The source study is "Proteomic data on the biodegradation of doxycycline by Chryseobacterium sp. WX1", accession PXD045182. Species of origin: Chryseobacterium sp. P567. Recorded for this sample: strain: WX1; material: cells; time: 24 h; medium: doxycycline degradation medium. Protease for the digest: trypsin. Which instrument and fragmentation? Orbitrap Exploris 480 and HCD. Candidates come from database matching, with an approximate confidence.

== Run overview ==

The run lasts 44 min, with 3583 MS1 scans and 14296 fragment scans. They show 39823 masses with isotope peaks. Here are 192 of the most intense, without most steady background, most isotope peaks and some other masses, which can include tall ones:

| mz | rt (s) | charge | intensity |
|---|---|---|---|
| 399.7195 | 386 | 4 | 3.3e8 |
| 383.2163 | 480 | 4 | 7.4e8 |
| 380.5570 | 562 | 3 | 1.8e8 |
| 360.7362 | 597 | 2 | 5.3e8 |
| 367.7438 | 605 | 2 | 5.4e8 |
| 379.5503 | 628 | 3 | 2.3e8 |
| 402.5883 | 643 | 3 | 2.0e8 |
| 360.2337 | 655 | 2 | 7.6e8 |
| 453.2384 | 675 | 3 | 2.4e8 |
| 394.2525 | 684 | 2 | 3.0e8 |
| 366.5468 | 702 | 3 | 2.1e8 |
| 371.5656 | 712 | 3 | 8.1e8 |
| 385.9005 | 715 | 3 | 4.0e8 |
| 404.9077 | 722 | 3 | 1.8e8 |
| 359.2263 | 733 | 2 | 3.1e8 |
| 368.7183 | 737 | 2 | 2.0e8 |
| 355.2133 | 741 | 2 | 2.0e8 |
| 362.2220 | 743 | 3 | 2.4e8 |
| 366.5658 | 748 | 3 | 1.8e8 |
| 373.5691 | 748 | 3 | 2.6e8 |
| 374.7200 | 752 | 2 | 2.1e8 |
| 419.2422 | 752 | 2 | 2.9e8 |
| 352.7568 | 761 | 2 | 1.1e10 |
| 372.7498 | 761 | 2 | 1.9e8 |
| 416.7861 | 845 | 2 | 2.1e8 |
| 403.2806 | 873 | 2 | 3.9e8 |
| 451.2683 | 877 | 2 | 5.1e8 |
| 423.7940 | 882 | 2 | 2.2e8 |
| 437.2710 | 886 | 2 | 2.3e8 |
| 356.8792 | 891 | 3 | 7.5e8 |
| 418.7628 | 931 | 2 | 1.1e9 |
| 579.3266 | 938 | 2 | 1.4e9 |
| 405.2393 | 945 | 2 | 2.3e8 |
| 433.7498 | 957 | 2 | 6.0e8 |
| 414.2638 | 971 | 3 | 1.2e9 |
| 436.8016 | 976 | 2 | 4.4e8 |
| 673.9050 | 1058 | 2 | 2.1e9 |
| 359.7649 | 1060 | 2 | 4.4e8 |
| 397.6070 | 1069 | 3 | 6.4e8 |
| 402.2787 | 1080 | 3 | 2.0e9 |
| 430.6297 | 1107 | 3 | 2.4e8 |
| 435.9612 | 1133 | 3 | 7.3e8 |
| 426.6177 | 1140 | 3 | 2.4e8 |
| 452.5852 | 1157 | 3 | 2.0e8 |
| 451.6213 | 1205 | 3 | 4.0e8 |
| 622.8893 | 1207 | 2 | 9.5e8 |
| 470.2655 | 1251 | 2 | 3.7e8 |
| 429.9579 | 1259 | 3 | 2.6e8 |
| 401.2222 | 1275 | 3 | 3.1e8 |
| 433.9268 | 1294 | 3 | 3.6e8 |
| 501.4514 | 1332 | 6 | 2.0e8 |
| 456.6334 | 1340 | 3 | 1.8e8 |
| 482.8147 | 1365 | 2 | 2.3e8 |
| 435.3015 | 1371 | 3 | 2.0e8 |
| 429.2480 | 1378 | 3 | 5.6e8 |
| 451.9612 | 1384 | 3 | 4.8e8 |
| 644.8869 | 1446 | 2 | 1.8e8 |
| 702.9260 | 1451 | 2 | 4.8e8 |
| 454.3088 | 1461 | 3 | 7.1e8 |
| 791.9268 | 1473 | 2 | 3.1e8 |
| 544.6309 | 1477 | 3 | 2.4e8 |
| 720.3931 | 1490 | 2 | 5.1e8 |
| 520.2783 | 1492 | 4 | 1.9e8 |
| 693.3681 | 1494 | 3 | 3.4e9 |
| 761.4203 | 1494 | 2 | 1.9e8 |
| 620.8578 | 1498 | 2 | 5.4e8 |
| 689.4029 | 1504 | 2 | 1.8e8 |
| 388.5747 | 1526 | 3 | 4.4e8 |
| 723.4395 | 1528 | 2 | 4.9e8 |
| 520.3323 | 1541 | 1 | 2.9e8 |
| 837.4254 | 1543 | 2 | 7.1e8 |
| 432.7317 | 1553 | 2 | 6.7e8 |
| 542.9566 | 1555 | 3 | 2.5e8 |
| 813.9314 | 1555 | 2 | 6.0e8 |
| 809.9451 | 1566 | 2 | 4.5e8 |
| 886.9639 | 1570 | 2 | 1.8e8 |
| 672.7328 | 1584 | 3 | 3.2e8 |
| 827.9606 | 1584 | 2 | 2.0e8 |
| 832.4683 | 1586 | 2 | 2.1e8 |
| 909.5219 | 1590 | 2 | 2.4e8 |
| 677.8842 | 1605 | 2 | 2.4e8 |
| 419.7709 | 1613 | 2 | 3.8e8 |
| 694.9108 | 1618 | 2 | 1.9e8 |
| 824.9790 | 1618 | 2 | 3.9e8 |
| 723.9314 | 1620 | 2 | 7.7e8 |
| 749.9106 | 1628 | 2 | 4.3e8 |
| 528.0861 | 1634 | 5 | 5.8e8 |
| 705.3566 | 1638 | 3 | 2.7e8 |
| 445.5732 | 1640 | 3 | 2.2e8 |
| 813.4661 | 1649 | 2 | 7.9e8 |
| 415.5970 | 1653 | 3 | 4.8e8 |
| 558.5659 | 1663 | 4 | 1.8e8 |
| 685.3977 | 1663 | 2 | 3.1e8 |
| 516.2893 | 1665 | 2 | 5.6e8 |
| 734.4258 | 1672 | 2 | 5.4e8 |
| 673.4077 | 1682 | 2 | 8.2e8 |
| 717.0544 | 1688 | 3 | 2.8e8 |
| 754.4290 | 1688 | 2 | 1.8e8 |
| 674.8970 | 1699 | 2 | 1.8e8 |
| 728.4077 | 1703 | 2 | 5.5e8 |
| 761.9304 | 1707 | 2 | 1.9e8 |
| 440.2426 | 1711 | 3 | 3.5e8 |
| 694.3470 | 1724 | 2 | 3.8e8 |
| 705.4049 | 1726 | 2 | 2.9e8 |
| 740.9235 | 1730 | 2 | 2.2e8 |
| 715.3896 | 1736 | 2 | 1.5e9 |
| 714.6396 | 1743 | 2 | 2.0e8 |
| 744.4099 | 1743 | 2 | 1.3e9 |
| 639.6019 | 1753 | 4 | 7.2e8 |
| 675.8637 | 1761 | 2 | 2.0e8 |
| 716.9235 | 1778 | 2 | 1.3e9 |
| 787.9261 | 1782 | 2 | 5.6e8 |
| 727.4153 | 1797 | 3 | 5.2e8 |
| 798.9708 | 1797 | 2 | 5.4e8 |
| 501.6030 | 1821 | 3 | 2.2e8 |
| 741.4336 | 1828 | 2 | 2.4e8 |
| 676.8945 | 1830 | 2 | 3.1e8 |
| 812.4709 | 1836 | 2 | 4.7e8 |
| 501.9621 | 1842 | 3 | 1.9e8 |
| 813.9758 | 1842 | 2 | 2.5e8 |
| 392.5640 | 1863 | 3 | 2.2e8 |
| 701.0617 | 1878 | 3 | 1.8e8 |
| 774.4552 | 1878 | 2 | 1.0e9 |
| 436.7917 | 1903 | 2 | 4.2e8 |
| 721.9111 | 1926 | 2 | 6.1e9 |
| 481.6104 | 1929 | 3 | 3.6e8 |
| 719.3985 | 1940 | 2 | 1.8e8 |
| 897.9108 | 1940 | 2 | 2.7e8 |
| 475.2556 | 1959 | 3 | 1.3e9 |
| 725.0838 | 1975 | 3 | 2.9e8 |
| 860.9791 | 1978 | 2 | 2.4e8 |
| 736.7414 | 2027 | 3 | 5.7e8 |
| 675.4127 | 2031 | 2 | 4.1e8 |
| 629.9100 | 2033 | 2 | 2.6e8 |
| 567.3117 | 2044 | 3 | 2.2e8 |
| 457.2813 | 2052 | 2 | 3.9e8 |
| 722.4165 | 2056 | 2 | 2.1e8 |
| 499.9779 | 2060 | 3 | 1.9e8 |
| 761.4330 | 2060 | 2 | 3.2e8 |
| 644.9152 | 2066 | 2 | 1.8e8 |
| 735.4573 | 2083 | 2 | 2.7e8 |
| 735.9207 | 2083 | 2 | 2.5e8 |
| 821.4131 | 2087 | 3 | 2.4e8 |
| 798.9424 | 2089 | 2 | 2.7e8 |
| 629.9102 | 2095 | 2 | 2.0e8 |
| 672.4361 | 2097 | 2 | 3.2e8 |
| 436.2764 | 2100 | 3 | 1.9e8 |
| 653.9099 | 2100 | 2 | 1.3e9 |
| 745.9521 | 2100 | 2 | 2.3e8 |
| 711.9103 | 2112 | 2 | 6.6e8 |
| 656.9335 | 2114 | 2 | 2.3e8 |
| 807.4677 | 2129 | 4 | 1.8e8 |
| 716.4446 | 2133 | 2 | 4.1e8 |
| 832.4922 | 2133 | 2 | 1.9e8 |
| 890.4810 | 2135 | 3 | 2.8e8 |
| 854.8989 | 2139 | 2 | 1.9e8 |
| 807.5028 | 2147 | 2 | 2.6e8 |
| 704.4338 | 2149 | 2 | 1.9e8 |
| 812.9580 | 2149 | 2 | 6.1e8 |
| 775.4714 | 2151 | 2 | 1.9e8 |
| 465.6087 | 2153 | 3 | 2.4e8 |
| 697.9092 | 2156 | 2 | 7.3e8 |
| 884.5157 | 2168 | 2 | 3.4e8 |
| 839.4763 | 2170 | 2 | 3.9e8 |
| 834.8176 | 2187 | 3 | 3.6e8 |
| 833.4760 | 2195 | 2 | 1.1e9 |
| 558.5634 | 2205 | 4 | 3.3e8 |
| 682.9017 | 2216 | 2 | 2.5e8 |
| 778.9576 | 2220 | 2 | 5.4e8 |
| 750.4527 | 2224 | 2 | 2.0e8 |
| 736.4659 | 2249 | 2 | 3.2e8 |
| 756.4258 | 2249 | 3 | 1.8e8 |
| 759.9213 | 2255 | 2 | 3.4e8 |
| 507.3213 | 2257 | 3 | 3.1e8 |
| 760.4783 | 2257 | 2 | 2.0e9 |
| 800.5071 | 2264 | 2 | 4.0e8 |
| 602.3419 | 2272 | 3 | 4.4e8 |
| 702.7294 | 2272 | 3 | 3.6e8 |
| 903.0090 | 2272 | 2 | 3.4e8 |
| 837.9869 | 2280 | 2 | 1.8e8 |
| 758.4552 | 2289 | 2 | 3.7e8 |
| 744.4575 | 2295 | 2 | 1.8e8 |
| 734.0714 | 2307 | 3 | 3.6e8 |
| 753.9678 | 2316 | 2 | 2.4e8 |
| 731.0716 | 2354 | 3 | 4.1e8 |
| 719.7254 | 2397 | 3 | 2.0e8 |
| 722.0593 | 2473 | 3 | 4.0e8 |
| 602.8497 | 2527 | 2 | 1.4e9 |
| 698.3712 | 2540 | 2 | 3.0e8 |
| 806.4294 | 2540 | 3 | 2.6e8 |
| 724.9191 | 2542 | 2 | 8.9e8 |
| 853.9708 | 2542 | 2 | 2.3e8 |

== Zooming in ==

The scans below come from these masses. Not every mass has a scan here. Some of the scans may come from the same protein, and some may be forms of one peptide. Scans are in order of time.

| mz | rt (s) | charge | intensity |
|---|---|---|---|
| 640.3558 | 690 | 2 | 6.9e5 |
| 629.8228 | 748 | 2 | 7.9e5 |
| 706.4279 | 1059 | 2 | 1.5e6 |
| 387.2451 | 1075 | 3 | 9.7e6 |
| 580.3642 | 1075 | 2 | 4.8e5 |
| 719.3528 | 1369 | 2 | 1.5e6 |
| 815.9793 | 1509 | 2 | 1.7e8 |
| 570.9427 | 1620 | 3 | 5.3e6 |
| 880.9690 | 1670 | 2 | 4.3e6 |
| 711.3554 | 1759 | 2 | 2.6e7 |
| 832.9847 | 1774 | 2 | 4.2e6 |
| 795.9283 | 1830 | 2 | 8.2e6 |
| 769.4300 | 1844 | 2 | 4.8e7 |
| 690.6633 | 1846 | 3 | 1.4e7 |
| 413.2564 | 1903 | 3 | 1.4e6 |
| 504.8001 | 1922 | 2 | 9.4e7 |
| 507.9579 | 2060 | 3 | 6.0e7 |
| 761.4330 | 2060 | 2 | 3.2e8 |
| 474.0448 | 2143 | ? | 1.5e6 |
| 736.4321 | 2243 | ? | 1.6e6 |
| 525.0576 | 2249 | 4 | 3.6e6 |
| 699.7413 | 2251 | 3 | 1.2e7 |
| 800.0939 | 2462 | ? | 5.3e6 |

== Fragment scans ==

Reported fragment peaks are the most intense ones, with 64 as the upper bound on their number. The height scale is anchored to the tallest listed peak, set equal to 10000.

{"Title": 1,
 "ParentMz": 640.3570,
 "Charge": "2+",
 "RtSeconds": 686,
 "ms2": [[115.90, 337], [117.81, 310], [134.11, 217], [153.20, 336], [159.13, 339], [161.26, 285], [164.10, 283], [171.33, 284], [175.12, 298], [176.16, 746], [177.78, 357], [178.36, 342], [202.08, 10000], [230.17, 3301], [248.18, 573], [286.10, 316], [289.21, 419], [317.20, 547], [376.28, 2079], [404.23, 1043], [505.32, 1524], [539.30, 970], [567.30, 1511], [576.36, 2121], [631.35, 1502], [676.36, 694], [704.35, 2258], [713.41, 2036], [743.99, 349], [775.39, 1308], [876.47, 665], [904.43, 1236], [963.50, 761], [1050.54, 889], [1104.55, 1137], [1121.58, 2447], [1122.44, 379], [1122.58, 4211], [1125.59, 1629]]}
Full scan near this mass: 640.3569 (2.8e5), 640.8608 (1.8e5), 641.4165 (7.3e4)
Call: (+229.16)-SSYHAEK(+229.16) (very strong)
Peak annotations: 376.28: y1, 505.32: y2, 576.36: y3, 713.41: y4, 876.47: y5, 963.50: y6, 317.20: b1, 404.23: b2, 567.30: b3, 704.35: b4, 775.39: b5, 904.43: b6, 289.21: a1, 539.30: a3, 676.36: a4, 631.35: prec-H2O²⁺, 230.17: tag ion

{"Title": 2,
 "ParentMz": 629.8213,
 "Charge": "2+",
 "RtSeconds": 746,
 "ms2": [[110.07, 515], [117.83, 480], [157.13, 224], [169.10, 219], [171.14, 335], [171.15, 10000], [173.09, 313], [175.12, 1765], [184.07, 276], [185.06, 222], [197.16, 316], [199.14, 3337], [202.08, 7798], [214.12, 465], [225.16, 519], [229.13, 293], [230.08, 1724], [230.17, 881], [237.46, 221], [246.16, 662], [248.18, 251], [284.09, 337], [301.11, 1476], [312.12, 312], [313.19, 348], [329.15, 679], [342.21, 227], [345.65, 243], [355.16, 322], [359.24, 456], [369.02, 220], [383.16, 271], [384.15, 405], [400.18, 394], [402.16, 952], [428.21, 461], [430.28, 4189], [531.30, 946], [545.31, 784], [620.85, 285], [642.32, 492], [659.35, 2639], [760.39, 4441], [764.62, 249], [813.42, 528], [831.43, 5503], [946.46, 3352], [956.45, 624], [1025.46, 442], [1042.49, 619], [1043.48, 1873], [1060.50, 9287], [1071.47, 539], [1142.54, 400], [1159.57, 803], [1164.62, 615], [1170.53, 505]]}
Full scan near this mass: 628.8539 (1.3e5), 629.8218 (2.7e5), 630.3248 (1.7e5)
Call: VVNDATNDALAR (very strong)
Peak annotations: 175.12: y1, 246.16: y2, 359.24: y3, 430.28: y4, 545.31: y5, 659.35: y6, 760.39: y7, 831.43: y8, 946.46: y9, 1060.50: y10, 1159.57: y11, 199.14: b2, 313.19: b3, 428.21: b4, 229.13: y2-NH3, 342.21: y3-NH3, 642.32: y6-NH3, 813.42: y8-H2O, 1042.49: y10-H2O, 1043.48: y10-NH3, 1142.54: y11-NH3, 171.15: a2, 173.09: AT internal, 214.12: VN internal, 230.08: ND internal, 301.11: NDA internal, 329.15: VND internal, 400.18: VNDA internal, 402.16: NDAT internal

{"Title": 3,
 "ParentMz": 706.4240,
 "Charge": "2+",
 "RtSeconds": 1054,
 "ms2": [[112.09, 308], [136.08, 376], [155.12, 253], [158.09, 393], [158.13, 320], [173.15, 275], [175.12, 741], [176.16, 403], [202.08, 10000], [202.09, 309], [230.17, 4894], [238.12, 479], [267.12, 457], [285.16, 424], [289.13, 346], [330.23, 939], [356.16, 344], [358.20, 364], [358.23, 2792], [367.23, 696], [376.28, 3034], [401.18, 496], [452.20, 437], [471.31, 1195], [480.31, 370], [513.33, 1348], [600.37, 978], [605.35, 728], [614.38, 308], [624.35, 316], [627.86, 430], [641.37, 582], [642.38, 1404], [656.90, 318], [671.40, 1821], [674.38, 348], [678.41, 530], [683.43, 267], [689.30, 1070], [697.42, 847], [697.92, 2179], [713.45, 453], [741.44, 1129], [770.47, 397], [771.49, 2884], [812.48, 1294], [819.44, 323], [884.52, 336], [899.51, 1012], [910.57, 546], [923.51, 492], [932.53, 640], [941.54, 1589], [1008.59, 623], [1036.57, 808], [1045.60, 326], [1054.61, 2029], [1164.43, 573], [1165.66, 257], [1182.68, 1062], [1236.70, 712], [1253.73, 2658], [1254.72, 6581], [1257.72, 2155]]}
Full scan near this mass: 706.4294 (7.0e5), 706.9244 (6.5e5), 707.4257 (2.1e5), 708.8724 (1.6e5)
Call: (+229.16)-QIGNVASHK(+229.16) (very strong)
Peak annotations: 376.28: y1, 513.33: y2, 600.37: y3, 671.40: y4, 770.47: y5, 884.52: y6, 941.54: y7, 1054.61: y8, 358.23: b1, 471.31: b2, 642.38: b4, 741.44: b5, 812.48: b6, 899.51: b7, 1036.57: b8, 330.23: a1, 614.38: a4, 713.45: a5, 697.42: prec-H2O²⁺, 697.92: prec-NH3²⁺, 285.16: IGN internal, 230.17: tag ion

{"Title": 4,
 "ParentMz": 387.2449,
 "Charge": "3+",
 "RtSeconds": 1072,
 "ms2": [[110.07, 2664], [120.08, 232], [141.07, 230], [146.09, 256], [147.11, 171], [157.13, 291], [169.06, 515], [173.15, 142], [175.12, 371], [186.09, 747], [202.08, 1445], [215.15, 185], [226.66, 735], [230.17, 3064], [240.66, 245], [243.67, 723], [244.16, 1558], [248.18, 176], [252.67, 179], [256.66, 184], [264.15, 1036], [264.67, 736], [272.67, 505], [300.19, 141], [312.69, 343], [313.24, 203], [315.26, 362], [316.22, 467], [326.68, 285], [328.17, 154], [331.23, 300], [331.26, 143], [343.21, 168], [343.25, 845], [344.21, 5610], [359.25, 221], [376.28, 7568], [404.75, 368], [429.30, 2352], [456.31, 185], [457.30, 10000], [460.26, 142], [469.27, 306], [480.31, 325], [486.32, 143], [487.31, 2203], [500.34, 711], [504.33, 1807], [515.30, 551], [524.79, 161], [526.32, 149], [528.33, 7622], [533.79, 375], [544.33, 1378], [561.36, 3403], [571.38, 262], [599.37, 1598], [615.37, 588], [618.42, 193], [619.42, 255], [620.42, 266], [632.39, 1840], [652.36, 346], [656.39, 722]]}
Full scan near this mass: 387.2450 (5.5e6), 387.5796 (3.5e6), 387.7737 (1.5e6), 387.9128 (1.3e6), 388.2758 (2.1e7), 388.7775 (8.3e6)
Call: (+229.16)-NLAAGQK(+229.16) (very strong)
Peak annotations: 376.28: y1, 504.33: y2, 252.67: y2²⁺, 561.36: y3, 632.39: y4, 344.21: b1, 457.30: b2, 528.33: b3, 599.37: b4, 656.39: b5, 359.25: y1-NH3, 486.32: y2-H2O, 487.31: y2-NH3, 244.16: y2-NH3²⁺, 544.33: y3-NH3, 272.67: y3-NH3²⁺, 615.37: y4-NH3, 316.22: a1, 429.30: a2, 500.34: a3, 571.38: a4, 186.09: GQ internal, 230.17: tag ion

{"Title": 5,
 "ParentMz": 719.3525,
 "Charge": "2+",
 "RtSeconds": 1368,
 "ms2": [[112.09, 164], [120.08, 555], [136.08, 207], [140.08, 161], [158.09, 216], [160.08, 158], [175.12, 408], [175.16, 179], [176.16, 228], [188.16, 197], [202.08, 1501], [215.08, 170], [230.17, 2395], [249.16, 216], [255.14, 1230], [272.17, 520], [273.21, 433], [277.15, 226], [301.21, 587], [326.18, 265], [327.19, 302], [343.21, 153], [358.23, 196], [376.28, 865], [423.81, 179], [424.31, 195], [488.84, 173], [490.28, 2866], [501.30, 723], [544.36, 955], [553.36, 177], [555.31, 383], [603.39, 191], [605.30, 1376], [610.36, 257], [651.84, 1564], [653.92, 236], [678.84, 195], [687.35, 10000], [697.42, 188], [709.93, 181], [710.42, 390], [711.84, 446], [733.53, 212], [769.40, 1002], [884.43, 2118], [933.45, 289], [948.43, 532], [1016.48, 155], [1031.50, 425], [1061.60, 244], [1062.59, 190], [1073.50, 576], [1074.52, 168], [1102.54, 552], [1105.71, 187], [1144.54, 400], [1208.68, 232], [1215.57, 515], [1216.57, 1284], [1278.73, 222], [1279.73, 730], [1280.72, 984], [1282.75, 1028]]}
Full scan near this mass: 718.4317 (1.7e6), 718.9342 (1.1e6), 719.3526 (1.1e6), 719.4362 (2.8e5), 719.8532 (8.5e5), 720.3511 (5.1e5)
Call: (+229.16)-AGM(+15.99)NVDDFAPR (very strong)
Peak annotations: 175.12: y1, 272.17: y2, 343.21: y3, 490.28: y4, 605.30: y5, 933.45: y8, 301.21: b1, 358.23: b2, 948.43: b7, 158.09: y1-NH3, 255.14: y2-NH3, 326.18: y3-NH3, 1016.48: y9-CH4SO, 1073.50: y10-CH4SO, 555.31: b4-CH4SO, 769.40: b6-CH4SO, 884.43: b7-CH4SO, 1031.50: b8-CH4SO, 1102.54: b9-CH4SO, 273.21: a1, 687.35: prec-CH4SO²⁺, 112.09: imm. R-NH3, 120.08: imm. F, 230.17: tag ion

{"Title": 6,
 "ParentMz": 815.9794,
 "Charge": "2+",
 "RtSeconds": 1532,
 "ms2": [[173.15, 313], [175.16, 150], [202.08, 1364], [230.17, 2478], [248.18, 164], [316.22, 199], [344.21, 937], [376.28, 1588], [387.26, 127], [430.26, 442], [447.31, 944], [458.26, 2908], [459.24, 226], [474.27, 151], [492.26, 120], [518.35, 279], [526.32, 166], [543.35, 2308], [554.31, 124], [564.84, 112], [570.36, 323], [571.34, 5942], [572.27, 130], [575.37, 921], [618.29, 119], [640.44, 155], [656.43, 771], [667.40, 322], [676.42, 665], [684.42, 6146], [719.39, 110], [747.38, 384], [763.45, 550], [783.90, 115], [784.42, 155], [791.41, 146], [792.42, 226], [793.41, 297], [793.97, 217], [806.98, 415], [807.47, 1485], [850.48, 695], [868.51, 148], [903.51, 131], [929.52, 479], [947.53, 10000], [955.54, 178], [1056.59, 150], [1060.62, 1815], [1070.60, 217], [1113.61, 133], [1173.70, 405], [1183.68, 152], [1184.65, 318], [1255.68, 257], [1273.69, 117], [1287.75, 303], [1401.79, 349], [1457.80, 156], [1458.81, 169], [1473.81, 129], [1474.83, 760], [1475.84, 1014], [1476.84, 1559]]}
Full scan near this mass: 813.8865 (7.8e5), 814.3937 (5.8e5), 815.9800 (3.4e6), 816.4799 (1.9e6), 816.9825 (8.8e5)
Call: no reliable match

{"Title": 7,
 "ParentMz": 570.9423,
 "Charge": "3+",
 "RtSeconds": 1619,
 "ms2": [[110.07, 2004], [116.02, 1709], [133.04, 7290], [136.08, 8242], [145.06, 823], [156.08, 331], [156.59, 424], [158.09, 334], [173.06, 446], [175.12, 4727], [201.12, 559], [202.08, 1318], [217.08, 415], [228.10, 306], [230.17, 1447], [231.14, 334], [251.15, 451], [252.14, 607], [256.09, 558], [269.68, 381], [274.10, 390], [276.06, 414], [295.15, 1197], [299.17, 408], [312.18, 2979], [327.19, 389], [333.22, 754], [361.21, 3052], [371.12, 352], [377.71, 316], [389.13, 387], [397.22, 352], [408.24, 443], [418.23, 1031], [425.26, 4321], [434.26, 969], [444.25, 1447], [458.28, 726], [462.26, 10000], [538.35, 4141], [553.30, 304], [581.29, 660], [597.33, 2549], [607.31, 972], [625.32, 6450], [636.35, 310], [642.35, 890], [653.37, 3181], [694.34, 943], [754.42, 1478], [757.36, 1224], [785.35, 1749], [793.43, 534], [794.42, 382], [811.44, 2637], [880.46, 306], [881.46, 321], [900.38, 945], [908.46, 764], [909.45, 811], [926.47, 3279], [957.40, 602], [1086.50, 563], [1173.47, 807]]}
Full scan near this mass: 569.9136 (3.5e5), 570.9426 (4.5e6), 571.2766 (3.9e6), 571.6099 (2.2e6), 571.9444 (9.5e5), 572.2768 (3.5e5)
Call: (+229.16)-MTYC(+57.02)N(+0.98)GTDILHR (very strong)
Peak annotations: 175.12: y1, 312.18: y2, 156.59: y2²⁺, 425.26: y3, 538.35: y4, 269.68: y4²⁺, 653.37: y5, 327.19: y5²⁺, 754.42: y6, 377.71: y6²⁺, 811.44: y7, 926.47: y8, 1086.50: y9, 361.21: b1, 462.26: b2, 625.32: b3, 785.35: b4, 900.38: b5, 957.40: b6, 1173.47: b8, 158.09: y1-NH3, 295.15: y2-NH3, 408.24: y3-NH3, 636.35: y5-NH3, 793.43: y7-H2O, 397.22: y7-H2O²⁺, 908.46: y8-H2O, 909.45: y8-NH3, 444.25: b2-H2O, 607.31: b3-H2O, 333.22: a1, 434.26: a2, 597.33: a3, 757.36: a4, 145.06: N(+0.98)G-CO internal, 173.06: N(+0.98)G internal, 217.08: TD internal, 251.15: LH internal, 256.09: N(+0.98)GT-H2O internal, 274.10: N(+0.98)GT internal, 276.06: C(+57.02)N(+0.98) internal, 389.13: N(+0.98)GTD internal, 110.07: imm. H, 133.04: imm. C(cam), 136.08: imm. Y, 230.17: tag ion

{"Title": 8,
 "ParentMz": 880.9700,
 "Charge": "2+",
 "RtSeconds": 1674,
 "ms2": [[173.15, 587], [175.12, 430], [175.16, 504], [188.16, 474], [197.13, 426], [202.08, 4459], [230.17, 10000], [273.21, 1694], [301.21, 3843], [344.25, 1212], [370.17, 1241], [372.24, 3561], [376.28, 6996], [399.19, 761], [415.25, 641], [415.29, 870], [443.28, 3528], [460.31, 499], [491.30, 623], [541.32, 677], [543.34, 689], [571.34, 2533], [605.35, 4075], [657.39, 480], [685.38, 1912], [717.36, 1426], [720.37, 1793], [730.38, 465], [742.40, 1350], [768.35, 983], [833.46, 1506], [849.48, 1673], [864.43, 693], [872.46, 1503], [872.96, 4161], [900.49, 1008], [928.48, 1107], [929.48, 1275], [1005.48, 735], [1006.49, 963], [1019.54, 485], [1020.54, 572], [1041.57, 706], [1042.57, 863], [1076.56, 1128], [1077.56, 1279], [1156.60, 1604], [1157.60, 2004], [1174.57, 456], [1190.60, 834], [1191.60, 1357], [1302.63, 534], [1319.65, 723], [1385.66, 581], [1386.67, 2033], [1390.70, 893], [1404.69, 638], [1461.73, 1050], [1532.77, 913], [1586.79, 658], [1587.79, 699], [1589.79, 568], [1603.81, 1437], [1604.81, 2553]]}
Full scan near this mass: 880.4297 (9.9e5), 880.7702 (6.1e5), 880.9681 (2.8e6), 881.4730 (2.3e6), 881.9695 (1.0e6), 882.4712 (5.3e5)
Call: (+229.16)-AAAQNGWLDNDK(+229.16) (very strong)
Peak annotations: 376.28: y1, 491.30: y2, 605.35: y3, 720.37: y4, 833.46: y5, 1019.54: y6, 1076.56: y7, 1190.60: y8, 301.21: b1, 372.24: b2, 443.28: b3, 571.34: b4, 685.38: b5, 742.40: b6, 928.48: b7, 1041.57: b8, 1156.60: b9, 1385.66: b11, 273.21: a1, 344.25: a2, 415.29: a3, 543.34: a4, 657.39: a5, 900.49: a7, 872.46: prec-NH3²⁺, 230.17: tag ion, 929.48: b7 isotope, 1020.54: y6 isotope, 1042.57: b8 isotope, 1077.56: y7 isotope, 1157.60: b9 isotope

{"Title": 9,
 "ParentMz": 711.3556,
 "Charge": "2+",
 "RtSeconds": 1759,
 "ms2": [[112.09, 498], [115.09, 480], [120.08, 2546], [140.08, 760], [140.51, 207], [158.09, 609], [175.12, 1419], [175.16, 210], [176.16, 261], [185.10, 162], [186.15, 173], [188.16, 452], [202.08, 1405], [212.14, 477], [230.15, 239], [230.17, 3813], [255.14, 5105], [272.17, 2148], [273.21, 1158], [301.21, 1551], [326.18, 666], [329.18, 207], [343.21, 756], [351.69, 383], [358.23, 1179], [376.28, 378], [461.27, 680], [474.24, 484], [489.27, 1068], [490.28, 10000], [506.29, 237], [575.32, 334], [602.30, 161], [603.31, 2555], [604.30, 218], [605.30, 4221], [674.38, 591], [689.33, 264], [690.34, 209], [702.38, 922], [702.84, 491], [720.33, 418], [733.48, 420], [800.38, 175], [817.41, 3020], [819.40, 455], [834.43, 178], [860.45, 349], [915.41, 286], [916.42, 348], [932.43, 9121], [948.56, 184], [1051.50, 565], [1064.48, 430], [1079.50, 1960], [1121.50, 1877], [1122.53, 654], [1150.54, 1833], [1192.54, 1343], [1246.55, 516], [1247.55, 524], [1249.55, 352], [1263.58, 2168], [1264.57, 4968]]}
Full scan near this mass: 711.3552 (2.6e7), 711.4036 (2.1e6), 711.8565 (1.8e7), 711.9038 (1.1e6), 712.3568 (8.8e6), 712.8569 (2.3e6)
Against scan 5, this peptide measures about 15.99 Da lighter. The peaks in common include that scan's b1, b2, y1, y2, y3, y4 and y5. Moved by the same mass: that scan's b7 to 932.43.
Call: (+229.16)-AGMNVDDFAPR (very strong)
Peak annotations: 175.12: y1, 272.17: y2, 343.21: y3, 490.28: y4, 605.30: y5, 720.33: y6, 819.40: y7, 1064.48: y9, 1121.50: y10, 301.21: b1, 358.23: b2, 489.27: b3, 603.31: b4, 702.38: b5, 817.41: b6, 932.43: b7, 1079.50: b8, 1150.54: b9, 158.09: y1-NH3, 255.14: y2-NH3, 326.18: y3-NH3, 916.42: y8-NH3, 800.38: b6-NH3, 915.41: b7-NH3, 273.21: a1, 461.27: a3, 575.32: a4, 674.38: a5, 1051.50: a8, 702.84: prec-NH3²⁺, 112.09: imm. R-NH3, 120.08: imm. F, 230.17: tag ion

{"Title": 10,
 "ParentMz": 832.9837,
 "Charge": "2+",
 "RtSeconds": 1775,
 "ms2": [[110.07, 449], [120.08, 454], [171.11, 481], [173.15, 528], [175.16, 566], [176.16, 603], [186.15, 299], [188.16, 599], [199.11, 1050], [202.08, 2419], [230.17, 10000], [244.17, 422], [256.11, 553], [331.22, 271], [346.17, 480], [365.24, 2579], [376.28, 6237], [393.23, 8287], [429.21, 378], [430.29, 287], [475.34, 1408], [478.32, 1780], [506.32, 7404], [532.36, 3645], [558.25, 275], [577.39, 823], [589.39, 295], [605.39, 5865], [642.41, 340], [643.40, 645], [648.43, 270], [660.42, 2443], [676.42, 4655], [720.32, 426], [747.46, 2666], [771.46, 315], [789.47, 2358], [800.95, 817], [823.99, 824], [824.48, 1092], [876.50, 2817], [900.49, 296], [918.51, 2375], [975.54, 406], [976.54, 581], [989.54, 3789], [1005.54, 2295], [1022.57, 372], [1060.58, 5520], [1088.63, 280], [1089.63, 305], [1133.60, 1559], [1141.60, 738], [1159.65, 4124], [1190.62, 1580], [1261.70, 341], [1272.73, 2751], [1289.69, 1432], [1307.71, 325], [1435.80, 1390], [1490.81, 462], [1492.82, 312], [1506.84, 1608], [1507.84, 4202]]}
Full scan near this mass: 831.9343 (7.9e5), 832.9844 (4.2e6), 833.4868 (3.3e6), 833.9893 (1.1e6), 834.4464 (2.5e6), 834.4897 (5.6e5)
Call: (+229.16)-YIVAAEEQGVK(+229.16) (very strong)
Peak annotations: 376.28: y1, 475.34: y2, 532.36: y3, 660.42: y4, 789.47: y5, 918.51: y6, 989.54: y7, 1060.58: y8, 1159.65: y9, 1272.73: y10, 393.23: b1, 506.32: b2, 605.39: b3, 676.42: b4, 747.46: b5, 876.50: b6, 1005.54: b7, 1133.60: b8, 1190.62: b9, 1289.69: b10, 642.41: y4-H2O, 643.40: y4-NH3, 771.46: y5-H2O, 900.49: y6-H2O, 365.24: a1, 478.32: a2, 577.39: a3, 648.43: a4, 1261.70: a10, 824.48: prec-NH3²⁺, 171.11: VA internal, 230.17: tag ion

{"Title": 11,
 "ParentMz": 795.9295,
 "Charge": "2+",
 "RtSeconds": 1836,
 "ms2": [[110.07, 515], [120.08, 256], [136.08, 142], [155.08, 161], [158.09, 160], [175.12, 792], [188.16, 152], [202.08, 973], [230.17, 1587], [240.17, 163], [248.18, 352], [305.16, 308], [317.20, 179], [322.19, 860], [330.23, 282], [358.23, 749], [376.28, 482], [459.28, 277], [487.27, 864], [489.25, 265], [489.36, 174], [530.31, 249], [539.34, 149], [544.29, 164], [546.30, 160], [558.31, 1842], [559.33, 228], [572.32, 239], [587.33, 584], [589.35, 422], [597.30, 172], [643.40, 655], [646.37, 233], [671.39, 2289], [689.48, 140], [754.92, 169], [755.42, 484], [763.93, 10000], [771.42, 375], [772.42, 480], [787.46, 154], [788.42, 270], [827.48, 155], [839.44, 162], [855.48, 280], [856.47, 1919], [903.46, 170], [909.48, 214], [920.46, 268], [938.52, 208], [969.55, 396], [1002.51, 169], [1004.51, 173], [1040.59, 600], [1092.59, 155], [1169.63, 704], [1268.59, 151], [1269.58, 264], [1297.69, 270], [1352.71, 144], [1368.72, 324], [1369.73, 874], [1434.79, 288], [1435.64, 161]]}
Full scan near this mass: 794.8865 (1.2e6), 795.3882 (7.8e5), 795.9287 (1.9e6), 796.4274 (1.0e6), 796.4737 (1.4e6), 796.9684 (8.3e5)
Call: (+229.16)-QEAIPSM(+15.99)PGIFR (strong)
Peak annotations: 175.12: y1, 322.19: y2, 589.35: y5, 920.46: y8, 358.23: b1, 487.27: b2, 558.31: b3, 671.39: b4, 855.48: b6, 1002.51: b7, 158.09: y1-NH3, 305.16: y2-NH3, 572.32: y5-NH3, 856.47: y8-CH4SO, 969.55: y9-CH4SO, 1040.59: y10-CH4SO, 1169.63: y11-CH4SO, 938.52: b7-CH4SO, 1092.59: b9-CH4SO, 330.23: a1, 459.28: a2, 530.31: a3, 643.40: a4, 827.48: a6, 763.93: prec-CH4SO²⁺, 120.08: imm. F, 230.17: tag ion

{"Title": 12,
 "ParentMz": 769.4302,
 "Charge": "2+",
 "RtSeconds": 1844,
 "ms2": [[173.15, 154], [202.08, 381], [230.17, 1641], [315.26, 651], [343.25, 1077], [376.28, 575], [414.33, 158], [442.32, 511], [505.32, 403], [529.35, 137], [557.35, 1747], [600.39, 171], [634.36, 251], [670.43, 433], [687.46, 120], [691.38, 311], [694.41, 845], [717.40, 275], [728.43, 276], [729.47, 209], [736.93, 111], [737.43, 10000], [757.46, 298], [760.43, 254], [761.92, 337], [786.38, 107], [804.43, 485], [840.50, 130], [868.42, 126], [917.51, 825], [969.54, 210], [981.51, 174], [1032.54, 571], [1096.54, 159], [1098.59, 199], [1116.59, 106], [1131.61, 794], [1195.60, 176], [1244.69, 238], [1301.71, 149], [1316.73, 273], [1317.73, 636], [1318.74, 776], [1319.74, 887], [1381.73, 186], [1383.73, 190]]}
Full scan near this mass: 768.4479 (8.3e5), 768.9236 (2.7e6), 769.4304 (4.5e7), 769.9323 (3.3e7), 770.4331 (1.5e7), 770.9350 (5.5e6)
Call: (+229.16)-IVDLSM(+15.99)EEK(+229.16) (very strong)
Peak annotations: 376.28: y1, 505.32: y2, 634.36: y3, 868.42: y5, 981.51: y6, 1096.54: y7, 1195.60: y8, 343.25: b1, 442.32: b2, 557.35: b3, 670.43: b4, 757.46: b5, 717.40: y4-CH4SO, 804.43: y5-CH4SO, 917.51: y6-CH4SO, 1032.54: y7-CH4SO, 1131.61: y8-CH4SO, 840.50: b6-CH4SO, 969.54: b7-CH4SO, 1098.59: b8-CH4SO, 315.26: a1, 414.33: a2, 529.35: a3, 729.47: a5, 737.43: prec-CH4SO²⁺, 760.43: prec-H2O²⁺, 230.17: tag ion

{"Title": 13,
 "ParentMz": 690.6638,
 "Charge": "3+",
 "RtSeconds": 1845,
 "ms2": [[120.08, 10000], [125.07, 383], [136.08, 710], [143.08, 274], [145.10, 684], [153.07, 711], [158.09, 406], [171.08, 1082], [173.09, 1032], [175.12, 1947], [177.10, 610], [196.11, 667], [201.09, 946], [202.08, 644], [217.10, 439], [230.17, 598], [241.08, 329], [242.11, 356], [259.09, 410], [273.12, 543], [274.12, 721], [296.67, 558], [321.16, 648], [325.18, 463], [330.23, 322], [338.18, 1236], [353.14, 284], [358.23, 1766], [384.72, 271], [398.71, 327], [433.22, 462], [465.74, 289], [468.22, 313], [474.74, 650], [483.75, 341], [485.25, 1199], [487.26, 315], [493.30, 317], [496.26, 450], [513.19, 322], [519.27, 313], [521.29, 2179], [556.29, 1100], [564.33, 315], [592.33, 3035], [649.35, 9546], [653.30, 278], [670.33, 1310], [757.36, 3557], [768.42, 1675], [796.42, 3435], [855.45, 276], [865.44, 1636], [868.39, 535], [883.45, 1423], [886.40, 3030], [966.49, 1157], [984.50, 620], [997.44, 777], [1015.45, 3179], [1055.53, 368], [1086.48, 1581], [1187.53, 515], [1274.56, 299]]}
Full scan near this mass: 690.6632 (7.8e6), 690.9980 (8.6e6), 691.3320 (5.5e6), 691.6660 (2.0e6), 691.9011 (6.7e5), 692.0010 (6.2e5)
Call: (+229.16)-QYAGFSTAEESNAFYR (very strong)
Peak annotations: 175.12: y1, 338.18: y2, 485.25: y3, 556.29: y4, 670.33: y5, 757.36: y6, 886.40: y7, 1015.45: y8, 1086.48: y9, 1187.53: y10, 1274.56: y11, 358.23: b1, 521.29: b2, 592.33: b3, 649.35: b4, 796.42: b5, 883.45: b6, 984.50: b7, 1055.53: b8, 158.09: y1-NH3, 321.16: y2-NH3, 468.22: y3-NH3, 653.30: y5-NH3, 868.39: y7-H2O, 997.44: y8-H2O, 865.44: b6-H2O, 966.49: b7-H2O, 330.23: a1, 493.30: a2, 564.33: a3, 768.42: a5, 855.45: a6, 145.10: TA-CO internal, 173.09: TA internal, 201.09: AE internal, 241.08: EE-H2O internal, 259.09: EE internal, 273.12: SNA internal, 120.08: imm. F, 136.08: imm. Y, 230.17: tag ion

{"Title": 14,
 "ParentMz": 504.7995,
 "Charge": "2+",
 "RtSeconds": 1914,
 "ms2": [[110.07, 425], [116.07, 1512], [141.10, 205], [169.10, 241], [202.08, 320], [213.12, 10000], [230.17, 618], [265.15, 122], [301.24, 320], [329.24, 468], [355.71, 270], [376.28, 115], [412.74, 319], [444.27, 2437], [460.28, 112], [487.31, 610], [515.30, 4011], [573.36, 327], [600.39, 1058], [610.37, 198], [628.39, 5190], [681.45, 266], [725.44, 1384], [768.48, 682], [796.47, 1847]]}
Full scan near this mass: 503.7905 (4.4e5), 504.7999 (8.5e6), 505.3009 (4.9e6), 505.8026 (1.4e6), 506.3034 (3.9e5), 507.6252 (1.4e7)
Call: (+229.16)-VDAIPAPP (very strong)
Peak annotations: 116.07: y1, 213.12: y2, 329.24: b1, 444.27: b2, 515.30: b3, 628.39: b4, 725.44: b5, 796.47: b6, 610.37: b4-H2O, 301.24: a1, 487.31: a3, 600.39: a4, 768.48: a6, 141.10: PA-CO internal, 169.10: PA internal, 230.17: tag ion

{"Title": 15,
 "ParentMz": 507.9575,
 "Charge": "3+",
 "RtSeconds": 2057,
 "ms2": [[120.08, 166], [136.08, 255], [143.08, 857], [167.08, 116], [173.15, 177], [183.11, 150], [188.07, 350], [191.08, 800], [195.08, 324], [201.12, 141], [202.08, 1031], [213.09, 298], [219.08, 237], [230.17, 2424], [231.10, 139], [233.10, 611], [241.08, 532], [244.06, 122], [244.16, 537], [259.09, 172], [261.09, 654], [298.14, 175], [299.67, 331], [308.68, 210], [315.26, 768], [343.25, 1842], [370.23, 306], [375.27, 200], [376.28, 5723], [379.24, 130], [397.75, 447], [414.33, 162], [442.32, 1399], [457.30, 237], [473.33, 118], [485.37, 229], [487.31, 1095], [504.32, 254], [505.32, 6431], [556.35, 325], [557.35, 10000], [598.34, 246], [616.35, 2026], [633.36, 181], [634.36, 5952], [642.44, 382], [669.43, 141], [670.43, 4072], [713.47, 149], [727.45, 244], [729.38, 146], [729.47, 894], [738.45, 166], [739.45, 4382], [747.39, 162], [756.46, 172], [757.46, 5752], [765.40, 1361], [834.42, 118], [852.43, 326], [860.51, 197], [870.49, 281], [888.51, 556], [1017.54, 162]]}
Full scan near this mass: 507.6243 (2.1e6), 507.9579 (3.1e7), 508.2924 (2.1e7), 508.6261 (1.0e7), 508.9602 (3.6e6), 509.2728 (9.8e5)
Against scan 12, this peptide measures about 16.00 Da lighter. Shared peaks include scan 12's b1, b2, b3, b4, b5, y1, y2 and y3. Shifted by that mass: that scan's y5 to 852.43.
Call: (+229.16)-IVDLSMEEK(+229.16) (very strong)
Peak annotations: 376.28: y1, 505.32: y2, 634.36: y3, 765.40: y4, 852.43: y5, 343.25: b1, 442.32: b2, 557.35: b3, 670.43: b4, 757.46: b5, 888.51: b6, 1017.54: b7, 487.31: y2-H2O, 244.16: y2-H2O²⁺, 616.35: y3-H2O, 308.68: y3-H2O²⁺, 747.39: y4-H2O, 834.42: y5-H2O, 739.45: b5-H2O, 870.49: b6-H2O, 315.26: a1, 414.33: a2, 642.44: a4, 729.47: a5, 860.51: a6, 183.11: LS-H2O internal, 191.08: SM-CO internal, 201.12: LS internal, 219.08: SM internal, 231.10: EE-CO internal, 233.10: ME-CO internal, 241.08: EE-H2O internal, 259.09: EE internal, 261.09: ME internal, 230.17: tag ion

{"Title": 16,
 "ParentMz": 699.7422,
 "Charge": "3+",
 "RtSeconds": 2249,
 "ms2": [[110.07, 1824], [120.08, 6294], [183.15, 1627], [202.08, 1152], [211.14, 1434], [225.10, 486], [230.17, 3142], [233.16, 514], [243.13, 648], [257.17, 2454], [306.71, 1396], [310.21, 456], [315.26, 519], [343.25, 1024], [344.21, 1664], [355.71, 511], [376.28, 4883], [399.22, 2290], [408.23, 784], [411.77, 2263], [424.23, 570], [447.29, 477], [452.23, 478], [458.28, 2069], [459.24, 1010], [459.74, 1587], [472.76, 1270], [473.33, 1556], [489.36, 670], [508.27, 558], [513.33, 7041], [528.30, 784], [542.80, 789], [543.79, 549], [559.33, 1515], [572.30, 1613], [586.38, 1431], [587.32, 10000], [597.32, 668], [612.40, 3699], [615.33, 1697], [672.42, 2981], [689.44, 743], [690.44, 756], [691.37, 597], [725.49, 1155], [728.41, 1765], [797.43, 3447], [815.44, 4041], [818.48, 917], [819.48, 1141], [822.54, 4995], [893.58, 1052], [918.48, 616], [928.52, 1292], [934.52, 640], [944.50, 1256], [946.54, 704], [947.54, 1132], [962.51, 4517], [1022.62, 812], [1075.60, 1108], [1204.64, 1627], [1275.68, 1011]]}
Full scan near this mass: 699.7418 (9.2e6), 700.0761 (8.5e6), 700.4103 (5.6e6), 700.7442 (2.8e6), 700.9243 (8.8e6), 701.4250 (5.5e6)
Call: (+229.16)-NPSSLSFIEAPIVHK(+229.16) (very strong)
Peak annotations: 376.28: y1, 513.33: y2, 257.17: y2²⁺, 612.40: y3, 306.71: y3²⁺, 725.49: y4, 822.54: y5, 411.77: y5²⁺, 893.58: y6, 447.29: y6²⁺, 1022.62: y7, 344.21: b1, 528.30: b3, 615.33: b4, 728.41: b5, 815.44: b6, 962.51: b7, 1075.60: b8, 1204.64: b9, 1275.68: b10, 597.32: b4-H2O, 797.43: b6-H2O, 944.50: b7-H2O, 934.52: a7, 183.15: PI-CO internal, 211.14: PI internal, 243.13: IE internal, 310.21: PIV internal, 110.07: imm. H, 120.08: imm. F, 230.17: tag ion

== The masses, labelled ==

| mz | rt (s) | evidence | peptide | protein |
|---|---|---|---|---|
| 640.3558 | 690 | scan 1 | (+229.16)-SSYHAEK(+229.16) | lipA |
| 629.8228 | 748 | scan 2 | VVNDATNDALAR | hemB |
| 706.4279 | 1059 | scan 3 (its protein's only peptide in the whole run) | (+229.16)-QIGNVASHK(+229.16) | murB (rests on one peptide) |
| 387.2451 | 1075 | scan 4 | (+229.16)-NLAAGQK(+229.16) | methylmalonyl-CoA mutase (A0A411DP90) |
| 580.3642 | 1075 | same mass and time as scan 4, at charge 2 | (+229.16)-NLAAGQK(+229.16) | methylmalonyl-CoA mutase (A0A411DP90) |
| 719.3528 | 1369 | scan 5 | (+229.16)-AGM(+15.99)NVDDFAPR | methylmalonyl-CoA mutase (A0A411DP90) |
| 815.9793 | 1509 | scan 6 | unlabelled | - |
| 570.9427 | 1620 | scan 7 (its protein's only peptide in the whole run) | (+229.16)-MTYC(+57.02)N(+0.98)GTDILHR | histidine kinase (A0A411DT90) (rests on one peptide) |
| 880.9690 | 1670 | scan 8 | (+229.16)-AAAQNGWLDNDK(+229.16) | hemB |
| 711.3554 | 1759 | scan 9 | (+229.16)-AGMNVDDFAPR | methylmalonyl-CoA mutase (A0A411DP90) |
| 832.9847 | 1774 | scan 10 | (+229.16)-YIVAAEEQGVK(+229.16) | methylmalonyl-CoA mutase (A0A411DP90) |
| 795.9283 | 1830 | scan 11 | (+229.16)-QEAIPSM(+15.99)PGIFR | hemB |
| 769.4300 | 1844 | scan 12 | (+229.16)-IVDLSM(+15.99)EEK(+229.16) | Ferritin (A0A1Z3W1B4) |
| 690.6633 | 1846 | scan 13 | (+229.16)-QYAGFSTAEESNAFYR | methylmalonyl-CoA mutase (A0A411DP90) |
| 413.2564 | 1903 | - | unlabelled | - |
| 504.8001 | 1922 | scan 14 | (+229.16)-VDAIPAPP | Ferritin (A0A1Z3W1B4) |
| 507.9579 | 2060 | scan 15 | (+229.16)-IVDLSMEEK(+229.16) | Ferritin (A0A1Z3W1B4) |
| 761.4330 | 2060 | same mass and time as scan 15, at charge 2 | (+229.16)-IVDLSMEEK(+229.16) | Ferritin (A0A1Z3W1B4) |
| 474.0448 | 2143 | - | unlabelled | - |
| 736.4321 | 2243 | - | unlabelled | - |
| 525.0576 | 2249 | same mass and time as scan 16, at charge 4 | (+229.16)-NPSSLSFIEAPIVHK(+229.16) | DUF3667 domain-containing protein (A0A411DHR2) |
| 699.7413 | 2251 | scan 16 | (+229.16)-NPSSLSFIEAPIVHK(+229.16) | DUF3667 domain-containing protein (A0A411DHR2) |
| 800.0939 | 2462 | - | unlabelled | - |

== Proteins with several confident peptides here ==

- Scans 2, 8 and 11: 3 peptides of Delta-aminolevulinic acid dehydratase (hemB, A0A411DJN0, Chryseobacterium indologenes). These scans cover residues 42-53, 138-149 and 287-298 of its 329 residues.
- Scans 4, 5, 9, 10 and 13: 4 peptides of methylmalonyl-CoA mutase (EU348_13470, A0A411DP90, Chryseobacterium indologenes). These scans cover residues 73-88, 90-96, 163-173 and 258-268 of its 705 residues.
- Scans 12, 14 and 15: 2 peptides of Ferritin (EG352_05005, A0A1Z3W1B4, Chryseobacterium indologenes). These scans cover residues 74-81 and 108-116 of its 183 residues.